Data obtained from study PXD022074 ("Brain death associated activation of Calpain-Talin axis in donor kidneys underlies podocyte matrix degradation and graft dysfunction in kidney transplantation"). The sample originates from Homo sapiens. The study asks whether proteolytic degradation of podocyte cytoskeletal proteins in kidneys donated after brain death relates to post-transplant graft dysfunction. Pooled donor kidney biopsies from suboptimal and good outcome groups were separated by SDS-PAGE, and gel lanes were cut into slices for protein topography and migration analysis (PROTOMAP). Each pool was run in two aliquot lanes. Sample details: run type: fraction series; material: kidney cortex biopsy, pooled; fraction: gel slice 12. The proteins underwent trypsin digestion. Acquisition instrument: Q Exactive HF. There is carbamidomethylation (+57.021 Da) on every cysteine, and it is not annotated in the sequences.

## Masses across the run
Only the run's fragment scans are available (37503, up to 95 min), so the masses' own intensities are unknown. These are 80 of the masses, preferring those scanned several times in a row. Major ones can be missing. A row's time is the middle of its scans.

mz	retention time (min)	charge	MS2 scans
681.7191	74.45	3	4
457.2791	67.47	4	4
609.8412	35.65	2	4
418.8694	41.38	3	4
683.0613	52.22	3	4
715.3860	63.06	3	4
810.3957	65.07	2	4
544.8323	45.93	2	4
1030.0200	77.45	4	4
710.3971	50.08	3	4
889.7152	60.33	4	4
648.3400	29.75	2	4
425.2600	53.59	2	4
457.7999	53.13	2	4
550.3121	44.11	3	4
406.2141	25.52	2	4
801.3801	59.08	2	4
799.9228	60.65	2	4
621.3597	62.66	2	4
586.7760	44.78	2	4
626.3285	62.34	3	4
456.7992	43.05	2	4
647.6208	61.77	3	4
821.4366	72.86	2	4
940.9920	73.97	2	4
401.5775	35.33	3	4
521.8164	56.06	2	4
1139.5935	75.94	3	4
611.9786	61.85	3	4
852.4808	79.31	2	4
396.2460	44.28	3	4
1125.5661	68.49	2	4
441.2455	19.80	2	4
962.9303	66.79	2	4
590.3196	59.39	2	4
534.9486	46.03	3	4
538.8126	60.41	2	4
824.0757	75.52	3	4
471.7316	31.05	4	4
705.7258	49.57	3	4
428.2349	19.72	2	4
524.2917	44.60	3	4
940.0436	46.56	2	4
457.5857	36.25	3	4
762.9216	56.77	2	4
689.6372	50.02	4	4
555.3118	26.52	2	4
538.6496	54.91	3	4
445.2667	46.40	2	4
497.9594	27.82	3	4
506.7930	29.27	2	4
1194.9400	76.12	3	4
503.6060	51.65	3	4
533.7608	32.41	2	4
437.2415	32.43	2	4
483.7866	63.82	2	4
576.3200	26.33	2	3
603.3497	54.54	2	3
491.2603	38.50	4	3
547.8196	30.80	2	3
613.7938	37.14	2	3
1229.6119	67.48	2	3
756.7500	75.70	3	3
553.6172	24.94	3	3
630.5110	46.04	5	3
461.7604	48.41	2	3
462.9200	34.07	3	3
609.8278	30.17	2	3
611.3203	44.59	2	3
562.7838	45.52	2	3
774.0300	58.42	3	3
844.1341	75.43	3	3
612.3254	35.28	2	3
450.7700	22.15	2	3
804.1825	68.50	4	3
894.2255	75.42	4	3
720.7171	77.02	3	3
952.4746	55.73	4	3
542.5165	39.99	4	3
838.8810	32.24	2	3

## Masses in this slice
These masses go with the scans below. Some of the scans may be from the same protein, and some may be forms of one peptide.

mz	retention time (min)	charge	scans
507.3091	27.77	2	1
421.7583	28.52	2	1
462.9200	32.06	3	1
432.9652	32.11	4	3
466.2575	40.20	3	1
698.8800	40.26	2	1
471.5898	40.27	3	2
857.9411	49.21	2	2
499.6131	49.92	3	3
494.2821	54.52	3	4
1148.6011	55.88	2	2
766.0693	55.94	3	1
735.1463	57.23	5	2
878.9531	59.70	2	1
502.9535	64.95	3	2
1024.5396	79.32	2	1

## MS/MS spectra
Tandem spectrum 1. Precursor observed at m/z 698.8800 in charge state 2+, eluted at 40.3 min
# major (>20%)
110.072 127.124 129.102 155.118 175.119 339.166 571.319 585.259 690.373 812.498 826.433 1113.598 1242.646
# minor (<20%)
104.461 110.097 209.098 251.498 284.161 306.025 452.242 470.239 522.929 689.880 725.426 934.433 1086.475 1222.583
Putative IDs:
- (+26)-KEWDLKPIADR: 0.85
- anything else: 0.15
From: Delta-1-pyrroline-5-carboxylate dehydrogenase, mitochondrial (ALDH4A1, P30038)
Fragment matches: 175.119 -> y1; 571.319 -> y5; 812.498 -> y7; 1113.598 -> y9; 1242.646 -> y10; 155.118 -> b1; 284.161 -> b2; 470.239 -> b3; 127.124 -> a1; 689.880 -> prec-H2O++; 690.373 -> prec-NH3++

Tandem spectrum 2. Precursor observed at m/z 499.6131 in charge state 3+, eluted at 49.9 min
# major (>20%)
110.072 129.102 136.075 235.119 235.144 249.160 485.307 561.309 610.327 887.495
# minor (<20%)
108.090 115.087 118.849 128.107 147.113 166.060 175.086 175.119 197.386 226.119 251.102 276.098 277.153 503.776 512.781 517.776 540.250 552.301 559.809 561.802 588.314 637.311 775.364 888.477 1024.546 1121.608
Putative IDs:
- LYVPHSLW(ox)PQIK: 0.70
- anything else: 0.30
From: Delta-1-pyrroline-5-carboxylate dehydrogenase, mitochondrial (ALDH4A1, P30038), if the peptide is right
Fragment matches: 147.113 -> y1; 485.307 -> y4; 887.495 -> y7; 1024.546 -> y8; 512.781 -> y8++; 1121.608 -> y9; 561.309 -> y9++; 277.153 -> b2; 610.327 -> b5; 129.102 -> y1-H2O; 503.776 -> y8-H2O++; 552.301 -> y9-H2O++; 249.160 -> a2; 226.119 -> int PQ; 235.119 -> int PH; 637.311 -> int PHSLW(ox); 110.072 -> imm. H; 136.075 -> imm. Y

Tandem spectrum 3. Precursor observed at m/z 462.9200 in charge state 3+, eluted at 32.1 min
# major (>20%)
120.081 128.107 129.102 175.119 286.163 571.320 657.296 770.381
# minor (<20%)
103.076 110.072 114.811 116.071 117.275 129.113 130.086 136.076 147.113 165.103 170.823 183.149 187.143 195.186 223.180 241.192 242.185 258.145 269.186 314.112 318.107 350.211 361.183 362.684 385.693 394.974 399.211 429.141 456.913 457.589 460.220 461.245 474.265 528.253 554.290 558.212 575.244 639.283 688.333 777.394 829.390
Putative IDs:
- KEW(ox)DLKPIADR: 0.90
From: Delta-1-pyrroline-5-carboxylate dehydrogenase, mitochondrial (ALDH4A1, P30038)
Fragment matches: 175.119 -> y1; 361.183 -> y3; 474.265 -> y4; 571.320 -> y5; 286.163 -> y5++; 350.211 -> y6++; 258.145 -> b2; 460.220 -> b3; 575.244 -> b4; 688.333 -> b5; 554.290 -> y5-NH3; 456.913 -> prec-H2O+++; 129.113 -> imm. R

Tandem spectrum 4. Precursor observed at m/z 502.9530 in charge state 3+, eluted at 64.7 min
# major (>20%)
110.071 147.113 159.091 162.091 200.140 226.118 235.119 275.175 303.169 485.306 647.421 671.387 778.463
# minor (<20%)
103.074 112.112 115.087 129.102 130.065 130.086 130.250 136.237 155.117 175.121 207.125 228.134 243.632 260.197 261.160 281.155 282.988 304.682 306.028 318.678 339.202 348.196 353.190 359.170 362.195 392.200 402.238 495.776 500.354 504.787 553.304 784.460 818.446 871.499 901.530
Putative IDs:
- (+26)-LYVPHSLWPQIK: 0.85
- anything else: 0.15
From: Delta-1-pyrroline-5-carboxylate dehydrogenase, mitochondrial (ALDH4A1, P30038)
Fragment matches: 147.113 -> y1; 260.197 -> y2; 485.306 -> y4; 671.387 -> y5; 784.460 -> y6; 871.499 -> y7; 504.787 -> y8++; 553.304 -> y9++; 303.169 -> b2; 402.238 -> b3; 318.678 -> b5++; 362.195 -> b6++; 129.102 -> y1-H2O; 130.086 -> y1-NH3; 495.776 -> y8-H2O++; 353.190 -> b6-H2O++; 818.446 -> b7-H2O; 112.112 -> a1; 275.175 -> a2; 207.125 -> int PH-CO; 226.118 -> int PQ; 235.119 -> int PH; 339.202 -> int PQI; 110.071 -> imm. H; 159.091 -> imm. W

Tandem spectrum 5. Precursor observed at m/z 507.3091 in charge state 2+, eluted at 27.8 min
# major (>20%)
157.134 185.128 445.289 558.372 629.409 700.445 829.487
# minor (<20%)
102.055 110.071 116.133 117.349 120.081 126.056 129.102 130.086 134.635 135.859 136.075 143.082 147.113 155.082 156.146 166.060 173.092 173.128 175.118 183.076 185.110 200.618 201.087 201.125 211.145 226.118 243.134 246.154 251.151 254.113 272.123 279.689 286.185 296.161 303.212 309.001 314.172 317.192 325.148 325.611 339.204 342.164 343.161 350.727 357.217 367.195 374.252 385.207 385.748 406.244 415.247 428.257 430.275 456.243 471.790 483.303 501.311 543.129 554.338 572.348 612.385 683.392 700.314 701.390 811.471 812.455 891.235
Putative IDs:
- AIEAALAARK: 0.99
From: Delta-1-pyrroline-5-carboxylate dehydrogenase, mitochondrial (ALDH4A1, P30038)
Fragment matches: 147.113 -> y1; 303.212 -> y2; 374.252 -> y3; 445.289 -> y4; 558.372 -> y5; 279.689 -> y5++; 629.409 -> y6; 700.445 -> y7; 350.727 -> y7++; 829.487 -> y8; 415.247 -> y8++; 471.790 -> y9++; 185.128 -> b2; 314.172 -> b3; 385.207 -> b4; 456.243 -> b5; 129.102 -> y1-H2O; 130.086 -> y1-NH3; 286.185 -> y2-NH3; 428.257 -> y4-NH3; 612.385 -> y6-NH3; 811.471 -> y8-H2O; 812.455 -> y8-NH3; 406.244 -> y8-H2O++; 296.161 -> b3-H2O; 367.195 -> b4-H2O; 157.134 -> a2; 143.082 -> int AA; 173.092 -> int EA-CO; 183.076 -> int EA-H2O; 201.087 -> int EA; 243.134 -> int IE; 254.113 -> int EAA-H2O; 272.123 -> int EAA; 102.055 -> imm. E

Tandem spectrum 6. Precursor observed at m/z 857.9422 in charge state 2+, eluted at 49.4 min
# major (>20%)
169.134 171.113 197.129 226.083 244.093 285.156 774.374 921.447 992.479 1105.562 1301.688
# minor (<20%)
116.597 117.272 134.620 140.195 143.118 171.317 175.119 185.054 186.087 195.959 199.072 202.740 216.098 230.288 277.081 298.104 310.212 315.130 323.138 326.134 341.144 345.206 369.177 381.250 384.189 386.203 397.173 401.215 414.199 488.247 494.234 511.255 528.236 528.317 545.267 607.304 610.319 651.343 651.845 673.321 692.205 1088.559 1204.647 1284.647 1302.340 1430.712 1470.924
Putative IDs:
- VANEPVLAFTQGSPER: 0.99
From: Delta-1-pyrroline-5-carboxylate dehydrogenase, mitochondrial (ALDH4A1, P30038)
Fragment matches: 175.119 -> y1; 401.215 -> y3; 488.247 -> y4; 545.267 -> y5; 673.321 -> y6; 774.374 -> y7; 921.447 -> y8; 992.479 -> y9; 1105.562 -> y10; 1204.647 -> y11; 1301.688 -> y12; 651.343 -> y12++; 1430.712 -> y13; 171.113 -> b2; 285.156 -> b3; 414.199 -> b4; 511.255 -> b5; 610.319 -> b6; 384.189 -> y3-NH3; 528.236 -> y5-NH3; 1284.647 -> y12-NH3; 397.173 -> b4-NH3; 143.118 -> a2; 386.203 -> a4; 169.134 -> int PV-CO; 186.087 -> int AN; 197.129 -> int PV; 216.098 -> int NE-CO; 226.083 -> int NE-H2O; 244.093 -> int NE; 310.212 -> int PVL; 315.130 -> int ANE; 323.138 -> int NEP-H2O; 341.144 -> int NEP; 381.250 -> int PVLA; 528.317 -> int PVLAF; 651.845 -> y12++ iso1

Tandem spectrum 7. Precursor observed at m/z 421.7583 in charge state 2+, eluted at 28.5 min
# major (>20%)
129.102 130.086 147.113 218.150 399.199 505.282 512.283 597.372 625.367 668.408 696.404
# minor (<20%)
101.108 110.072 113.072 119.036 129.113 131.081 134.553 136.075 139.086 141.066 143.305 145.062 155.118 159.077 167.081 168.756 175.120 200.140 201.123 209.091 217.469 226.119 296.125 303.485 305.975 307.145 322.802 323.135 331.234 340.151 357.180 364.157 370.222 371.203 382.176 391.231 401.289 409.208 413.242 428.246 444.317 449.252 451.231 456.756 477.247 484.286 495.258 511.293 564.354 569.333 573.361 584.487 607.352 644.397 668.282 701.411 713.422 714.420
Putative IDs:
- (ac)-RAEILAK: 0.90
From: Delta-1-pyrroline-5-carboxylate dehydrogenase, mitochondrial (ALDH4A1, P30038)
Fragment matches: 147.113 -> y1; 218.150 -> y2; 331.234 -> y3; 444.317 -> y4; 573.361 -> y5; 644.397 -> y6; 399.199 -> b3; 512.283 -> b4; 625.367 -> b5; 696.404 -> b6; 129.102 -> y1-H2O; 130.086 -> y1-NH3; 200.140 -> y2-H2O; 201.123 -> y2-NH3; 382.176 -> b3-NH3; 495.258 -> b4-NH3; 607.352 -> b5-H2O; 371.203 -> a3; 484.286 -> a4; 597.372 -> a5; 668.408 -> a6; 413.242 -> prec-NH3++; 101.108 -> imm. K; 129.113 -> imm. R

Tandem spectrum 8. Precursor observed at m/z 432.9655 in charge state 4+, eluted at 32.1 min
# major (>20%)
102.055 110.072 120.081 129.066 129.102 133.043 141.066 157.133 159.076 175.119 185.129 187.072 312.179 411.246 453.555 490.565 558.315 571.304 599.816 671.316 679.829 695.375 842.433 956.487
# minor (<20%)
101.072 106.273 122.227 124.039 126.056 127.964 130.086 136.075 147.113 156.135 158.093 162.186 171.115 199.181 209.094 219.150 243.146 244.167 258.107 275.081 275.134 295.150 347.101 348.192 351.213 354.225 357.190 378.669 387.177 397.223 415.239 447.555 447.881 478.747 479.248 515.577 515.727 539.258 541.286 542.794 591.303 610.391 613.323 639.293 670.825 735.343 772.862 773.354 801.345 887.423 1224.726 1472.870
Putative IDs:
- LAGECGGKNFHFVHR: 0.99
From: Delta-1-pyrroline-5-carboxylate dehydrogenase, mitochondrial (ALDH4A1, P30038)
Fragment matches: 175.119 -> y1; 312.179 -> y2; 411.246 -> y3; 558.315 -> y4; 695.375 -> y5; 348.192 -> y5++; 842.433 -> y6; 956.487 -> y7; 478.747 -> y7++; 542.794 -> y8++; 571.304 -> y9++; 599.816 -> y10++; 679.829 -> y11++; 453.555 -> y11+++; 772.862 -> y13++; 515.577 -> y13+++; 539.258 -> y14+++; 185.129 -> b2; 773.354 -> b8; 158.093 -> y1-NH3; 295.150 -> y2-NH3; 541.286 -> y4-NH3; 591.303 -> y10-NH3++; 671.316 -> y11-NH3++; 735.343 -> y12-H2O++; 378.669 -> b8-NH3++; 157.133 -> a2; 101.072 -> int AG-CO; 129.066 -> int AG; 159.076 -> int GE-CO; 187.072 -> int GE; 243.146 -> int KN; 258.107 -> int AGE; 275.081 -> int CGG; 347.101 -> int GEC; 357.190 -> int GGKN; 102.055 -> imm. E; 110.072 -> imm. H; 120.081 -> imm. F; 133.043 -> imm. C(cam)

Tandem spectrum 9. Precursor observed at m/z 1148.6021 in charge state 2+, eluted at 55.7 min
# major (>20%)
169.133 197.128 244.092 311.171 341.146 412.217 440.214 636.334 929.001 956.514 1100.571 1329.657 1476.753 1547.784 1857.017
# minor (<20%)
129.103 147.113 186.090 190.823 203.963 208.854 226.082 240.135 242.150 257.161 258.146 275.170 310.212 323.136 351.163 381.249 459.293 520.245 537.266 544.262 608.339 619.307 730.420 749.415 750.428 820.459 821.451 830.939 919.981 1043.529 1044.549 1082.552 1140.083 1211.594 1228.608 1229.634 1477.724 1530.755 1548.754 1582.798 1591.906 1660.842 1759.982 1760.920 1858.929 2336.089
Putative IDs:
- (+26)-VANEPVLAFTQGSPERDALQK: 0.90
From: Delta-1-pyrroline-5-carboxylate dehydrogenase, mitochondrial (ALDH4A1, P30038)
Fragment matches: 147.113 -> y1; 275.170 -> y2; 459.293 -> y4; 730.420 -> y6; 956.514 -> y8; 1043.529 -> y9; 1100.571 -> y10; 1228.608 -> y11; 1329.657 -> y12; 1476.753 -> y13; 1547.784 -> y14; 1660.842 -> y15; 830.939 -> y15++; 1857.017 -> y17; 929.001 -> y17++; 197.128 -> b2; 311.171 -> b3; 440.214 -> b4; 537.266 -> b5; 636.334 -> b6; 749.415 -> b7; 820.459 -> b8; 129.103 -> y1-H2O; 257.161 -> y2-H2O; 258.146 -> y2-NH3; 1082.552 -> y10-H2O; 1211.594 -> y11-NH3; 1530.755 -> y14-NH3; 919.981 -> y17-H2O++; 520.245 -> b5-NH3; 619.307 -> b6-NH3; 1548.754 -> b15-H2O; 169.133 -> a2; 412.217 -> a4; 608.339 -> a6; 1140.083 -> prec-NH3++; 226.082 -> int NE-H2O; 242.150 -> int LQ; 244.092 -> int NE; 310.212 -> int PVL; 323.136 -> int NEP-H2O; 341.146 -> int NEP; 381.249 -> int PVLA

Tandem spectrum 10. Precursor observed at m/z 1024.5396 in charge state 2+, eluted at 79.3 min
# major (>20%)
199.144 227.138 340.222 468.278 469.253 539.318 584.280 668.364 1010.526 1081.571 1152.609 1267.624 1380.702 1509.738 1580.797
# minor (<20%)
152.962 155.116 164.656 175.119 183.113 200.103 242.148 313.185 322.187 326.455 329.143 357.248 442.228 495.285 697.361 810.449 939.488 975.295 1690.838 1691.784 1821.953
Putative IDs:
- (+26)-TVIQAEIDAAAELIDFFR: 0.85
- anything else: 0.15
From: Delta-1-pyrroline-5-carboxylate dehydrogenase, mitochondrial (ALDH4A1, P30038)
Fragment matches: 175.119 -> y1; 322.187 -> y2; 469.253 -> y3; 584.280 -> y4; 697.361 -> y5; 810.449 -> y6; 939.488 -> y7; 1010.526 -> y8; 1081.571 -> y9; 1152.609 -> y10; 1267.624 -> y11; 1380.702 -> y12; 1509.738 -> y13; 1580.797 -> y14; 1821.953 -> y16; 227.138 -> b2; 340.222 -> b3; 468.278 -> b4; 539.318 -> b5; 668.364 -> b6; 1690.838 -> y15-H2O; 199.144 -> a2; 200.103 -> int QA; 242.148 -> int IQ; 313.185 -> int IQA; 329.143 -> int QAE; 442.228 -> int IQAE

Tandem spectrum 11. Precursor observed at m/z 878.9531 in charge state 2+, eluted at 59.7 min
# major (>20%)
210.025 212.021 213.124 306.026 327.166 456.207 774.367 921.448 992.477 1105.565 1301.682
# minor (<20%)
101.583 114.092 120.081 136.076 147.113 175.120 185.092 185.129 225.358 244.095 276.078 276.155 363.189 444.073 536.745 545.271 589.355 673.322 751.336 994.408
Against scan 6, the neutral mass is about 42.02 Da heavier. The peaks in common include that scan's y1, y5, y6, y7, y8, y9, y10 and y12.
Putative IDs:
- (ac)-VANEPVLAFTQGSPER: 0.85
- anything else: 0.15
From: Delta-1-pyrroline-5-carboxylate dehydrogenase, mitochondrial (ALDH4A1, P30038)
Fragment matches: 175.120 -> y1; 545.271 -> y5; 673.322 -> y6; 774.367 -> y7; 921.448 -> y8; 992.477 -> y9; 1105.565 -> y10; 1301.682 -> y12; 213.124 -> b2; 327.166 -> b3; 456.207 -> b4; 114.092 -> a1; 185.129 -> a2; 185.092 -> int SP; 244.095 -> int NE; 120.081 -> imm. F

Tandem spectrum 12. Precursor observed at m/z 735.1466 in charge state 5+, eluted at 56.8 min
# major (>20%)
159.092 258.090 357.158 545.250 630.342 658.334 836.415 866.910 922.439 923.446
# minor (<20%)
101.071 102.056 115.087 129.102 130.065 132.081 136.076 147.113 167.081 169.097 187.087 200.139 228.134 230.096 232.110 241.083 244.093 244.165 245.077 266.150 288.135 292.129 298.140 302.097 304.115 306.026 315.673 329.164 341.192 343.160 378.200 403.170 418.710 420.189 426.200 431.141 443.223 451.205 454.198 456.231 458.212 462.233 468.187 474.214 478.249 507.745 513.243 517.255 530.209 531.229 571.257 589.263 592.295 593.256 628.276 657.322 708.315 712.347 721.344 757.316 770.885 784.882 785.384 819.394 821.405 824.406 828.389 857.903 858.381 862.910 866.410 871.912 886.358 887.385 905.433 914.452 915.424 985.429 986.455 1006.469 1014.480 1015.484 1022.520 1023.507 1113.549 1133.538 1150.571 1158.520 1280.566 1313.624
Putative IDs:
- GRMEAIPCVVGDEEVWTSDVQYQVSPFNHGHK: 0.99
From: Delta-1-pyrroline-5-carboxylate dehydrogenase, mitochondrial (ALDH4A1, P30038)
Fragment matches: 147.113 -> y1; 341.192 -> y3; 478.249 -> y4; 592.295 -> y5; 836.415 -> y7; 418.710 -> y7++; 923.446 -> y8; 462.233 -> y8++; 1022.520 -> y9; 1150.571 -> y10; 1313.624 -> y11; 657.322 -> y11++; 721.344 -> y12++; 770.885 -> y13++; 828.389 -> y14++; 871.912 -> y15++; 922.439 -> y16++; 1015.484 -> y17++; 474.214 -> b4; 545.250 -> b5; 658.334 -> b6; 378.200 -> b7++; 915.424 -> b8; 458.212 -> b8++; 1014.480 -> b9; 507.745 -> b9++; 1113.549 -> b10; 129.102 -> y1-H2O; 288.135 -> y5-NH3++; 819.394 -> y7-NH3; 905.433 -> y8-H2O; 1133.538 -> y10-NH3; 712.347 -> y12-H2O++; 862.910 -> y15-H2O++; 1006.469 -> y17-H2O++; 517.255 -> a5; 630.342 -> a6; 200.139 -> int VQ-CO; 228.134 -> int VQ; 230.096 -> int PC-CO; 245.077 -> int DE; 258.090 -> int PC; 292.129 -> int QY; 302.097 -> int GDE; 304.115 -> int TSD; 343.160 -> int DVQ; 357.158 -> int PCV; 420.189 -> int QYQ; 431.141 -> int GDEE; 628.276 -> int PCVVGD; 101.071 -> imm. Q; 102.056 -> imm. E; 136.076 -> imm. Y; 159.092 -> imm. W

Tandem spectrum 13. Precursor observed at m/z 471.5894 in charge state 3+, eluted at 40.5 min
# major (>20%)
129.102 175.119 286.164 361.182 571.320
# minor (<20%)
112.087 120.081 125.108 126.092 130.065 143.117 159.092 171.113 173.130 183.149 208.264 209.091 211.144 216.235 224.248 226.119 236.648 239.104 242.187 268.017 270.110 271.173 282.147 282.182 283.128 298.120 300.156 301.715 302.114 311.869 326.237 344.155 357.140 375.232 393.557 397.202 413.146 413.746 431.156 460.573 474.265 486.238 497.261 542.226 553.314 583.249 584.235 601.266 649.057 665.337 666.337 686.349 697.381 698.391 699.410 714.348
Relative to scan 1, this peptide measures about 16.00 Da heavier. Recurring here: scan 1's y1 and y5. Shifted by that mass: scan 1's b1 to 171.113, b2 to 300.156, b3 to 486.238.
Putative IDs:
- (ac)-KEWDLKPIADR: 0.85
- anything else: 0.15
From: Delta-1-pyrroline-5-carboxylate dehydrogenase, mitochondrial (ALDH4A1, P30038)
Fragment matches: 175.119 -> y1; 361.182 -> y3; 474.265 -> y4; 571.320 -> y5; 286.164 -> y5++; 699.410 -> y6; 171.113 -> b1; 300.156 -> b2; 486.238 -> b3; 601.266 -> b4; 714.348 -> b5; 344.155 -> y3-NH3; 553.314 -> y5-H2O; 282.147 -> b2-H2O; 283.128 -> b2-NH3; 583.249 -> b4-H2O; 584.235 -> b4-NH3; 143.117 -> a1; 686.349 -> a5; 183.149 -> int PI-CO; 211.144 -> int PI; 242.187 -> int LK; 282.182 -> int PIA; 302.114 -> int WD; 413.146 -> int EWD-H2O; 431.156 -> int EWD; 112.087 -> imm. R-NH3; 159.092 -> imm. W

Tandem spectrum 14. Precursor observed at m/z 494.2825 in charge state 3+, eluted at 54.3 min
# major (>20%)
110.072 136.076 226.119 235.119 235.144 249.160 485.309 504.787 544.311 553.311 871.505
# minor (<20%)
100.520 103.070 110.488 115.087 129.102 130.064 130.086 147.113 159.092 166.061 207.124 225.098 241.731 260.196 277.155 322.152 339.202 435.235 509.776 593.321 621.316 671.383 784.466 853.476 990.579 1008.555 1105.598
Compared with scan 4, this peptide measures about 26.01 Da lighter. Recurring here: that scan's y1, y2, y4, y5, y6, y7, y8++ and y9++. Shifted by that mass: scan 4's b2 to 277.155.
Putative IDs:
- LYVPHSLWPQIK: 0.99
From: Delta-1-pyrroline-5-carboxylate dehydrogenase, mitochondrial (ALDH4A1, P30038)
Fragment matches: 147.113 -> y1; 260.196 -> y2; 485.309 -> y4; 671.383 -> y5; 784.466 -> y6; 871.505 -> y7; 1008.555 -> y8; 504.787 -> y8++; 553.311 -> y9++; 277.155 -> b2; 129.102 -> y1-H2O; 130.086 -> y1-NH3; 544.311 -> y9-H2O++; 249.160 -> a2; 207.124 -> int PH-CO; 225.098 -> int HS; 226.119 -> int PQ; 235.119 -> int PH; 322.152 -> int PHS; 339.202 -> int PQI; 435.235 -> int PHSL; 621.316 -> int PHSLW; 110.072 -> imm. H; 136.076 -> imm. Y; 159.092 -> imm. W

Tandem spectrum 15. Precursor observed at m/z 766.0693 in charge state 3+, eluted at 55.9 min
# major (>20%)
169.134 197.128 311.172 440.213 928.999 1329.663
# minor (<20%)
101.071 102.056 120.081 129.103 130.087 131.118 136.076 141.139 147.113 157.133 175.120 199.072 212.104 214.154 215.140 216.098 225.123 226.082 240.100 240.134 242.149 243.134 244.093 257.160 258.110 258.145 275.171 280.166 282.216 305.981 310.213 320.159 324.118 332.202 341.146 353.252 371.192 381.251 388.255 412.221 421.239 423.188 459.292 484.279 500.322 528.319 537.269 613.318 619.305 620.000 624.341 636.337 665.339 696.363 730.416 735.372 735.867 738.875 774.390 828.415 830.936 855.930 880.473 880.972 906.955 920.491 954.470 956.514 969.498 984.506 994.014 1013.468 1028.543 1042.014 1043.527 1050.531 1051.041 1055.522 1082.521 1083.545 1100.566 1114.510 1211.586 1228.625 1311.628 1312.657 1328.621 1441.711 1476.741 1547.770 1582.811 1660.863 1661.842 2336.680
The same neutral mass as scan 9, at another charge and at about the same time. The peaks in common include scan 9's y10, y11, y12, y13, y14, y15, y15++ and y17++.
Putative IDs:
- (+26)-VANEPVLAFTQGSPERDALQK: 0.85
- anything else: 0.15
From: Delta-1-pyrroline-5-carboxylate dehydrogenase, mitochondrial (ALDH4A1, P30038)
Fragment matches: 147.113 -> y1; 275.171 -> y2; 388.255 -> y3; 459.292 -> y4; 730.416 -> y6; 956.514 -> y8; 1100.566 -> y10; 1228.625 -> y11; 1329.663 -> y12; 665.339 -> y12++; 1476.741 -> y13; 738.875 -> y13++; 1547.770 -> y14; 774.390 -> y14++; 1660.863 -> y15; 830.936 -> y15++; 880.473 -> y16++; 928.999 -> y17++; 1050.531 -> y19++; 197.128 -> b2; 311.172 -> b3; 440.213 -> b4; 537.269 -> b5; 636.337 -> b6; 129.103 -> y1-H2O; 130.087 -> y1-NH3; 257.160 -> y2-H2O; 258.145 -> y2-NH3; 1083.545 -> y10-NH3; 1211.586 -> y11-NH3; 1312.657 -> y12-NH3; 920.491 -> y17-NH3++; 984.506 -> y18-H2O++; 1042.014 -> y19-NH3++; 423.188 -> b4-NH3; 619.305 -> b6-NH3; 169.134 -> a2; 412.221 -> a4; 214.154 -> int LQ-CO; 216.098 -> int NE-CO; 226.082 -> int NE-H2O; 242.149 -> int LQ; 244.093 -> int NE; 310.213 -> int PVL; 320.159 -> int AFT; 341.146 -> int NEP; 381.251 -> int PVLA; 528.319 -> int PVLAF; 101.071 -> imm. Q; 102.056 -> imm. E; 120.081 -> imm. F; 880.972 -> y16++ iso1; 1051.041 -> y19++ iso1

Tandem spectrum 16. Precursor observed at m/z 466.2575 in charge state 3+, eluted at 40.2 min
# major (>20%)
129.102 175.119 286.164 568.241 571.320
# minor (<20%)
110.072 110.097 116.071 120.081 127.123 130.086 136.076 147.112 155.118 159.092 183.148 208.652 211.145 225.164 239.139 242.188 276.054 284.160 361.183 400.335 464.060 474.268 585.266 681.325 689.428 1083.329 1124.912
Same neutral mass as scan 1, in a different charge state and at about the same time. Recurring here: that scan's b1, b2, y1 and y5.
Putative IDs:
- (+26)-KEWDLKPIADR: 0.85
- anything else: 0.15
From: Delta-1-pyrroline-5-carboxylate dehydrogenase, mitochondrial (ALDH4A1, P30038)
Fragment matches: 175.119 -> y1; 361.183 -> y3; 474.268 -> y4; 571.320 -> y5; 286.164 -> y5++; 155.118 -> b1; 284.160 -> b2; 585.266 -> b4; 568.241 -> b4-NH3; 681.325 -> b5-NH3; 127.123 -> a1; 183.148 -> int PI-CO; 211.145 -> int PI; 242.188 -> int LK; 159.092 -> imm. W

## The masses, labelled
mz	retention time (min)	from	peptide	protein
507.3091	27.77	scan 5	AIEAALAARK	ALDH4A1
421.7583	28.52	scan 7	(ac)-RAEILAK	ALDH4A1
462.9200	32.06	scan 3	KEW(ox)DLKPIADR	ALDH4A1
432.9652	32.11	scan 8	LAGECGGKNFHFVHR	ALDH4A1
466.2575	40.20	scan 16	(+26)-KEWDLKPIADR	ALDH4A1
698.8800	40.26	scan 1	(+26)-KEWDLKPIADR	ALDH4A1
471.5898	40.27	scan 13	(ac)-KEWDLKPIADR	ALDH4A1
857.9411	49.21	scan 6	VANEPVLAFTQGSPER	ALDH4A1
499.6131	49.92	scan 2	LYVPHSLW(ox)PQIK (uncertain)	ALDH4A1, if the peptide is right
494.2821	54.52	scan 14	LYVPHSLWPQIK	ALDH4A1
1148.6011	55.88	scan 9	(+26)-VANEPVLAFTQGSPERDALQK	ALDH4A1
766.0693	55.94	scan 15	(+26)-VANEPVLAFTQGSPERDALQK	ALDH4A1
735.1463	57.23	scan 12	GRMEAIPCVVGDEEVWTSDVQYQVSPFNHGHK	ALDH4A1
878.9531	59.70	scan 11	(ac)-VANEPVLAFTQGSPER	ALDH4A1
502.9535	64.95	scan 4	(+26)-LYVPHSLWPQIK	ALDH4A1
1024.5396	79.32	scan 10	(+26)-TVIQAEIDAAAELIDFFR	ALDH4A1

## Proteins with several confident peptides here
- Scans 1, 3, 4, 5, 6, 7, 8, 9, 10, 11, 12, 13, 14, 15 and 16: 9 peptides of Delta-1-pyrroline-5-carboxylate dehydrogenase, mitochondrial (ALDH4A1, P30038). These scans cover residues 32-52, 59-90, 105-124, 140-146, 154-171, 311-325 and 354-365 of its 563 residues. Scan 2 may belong here too.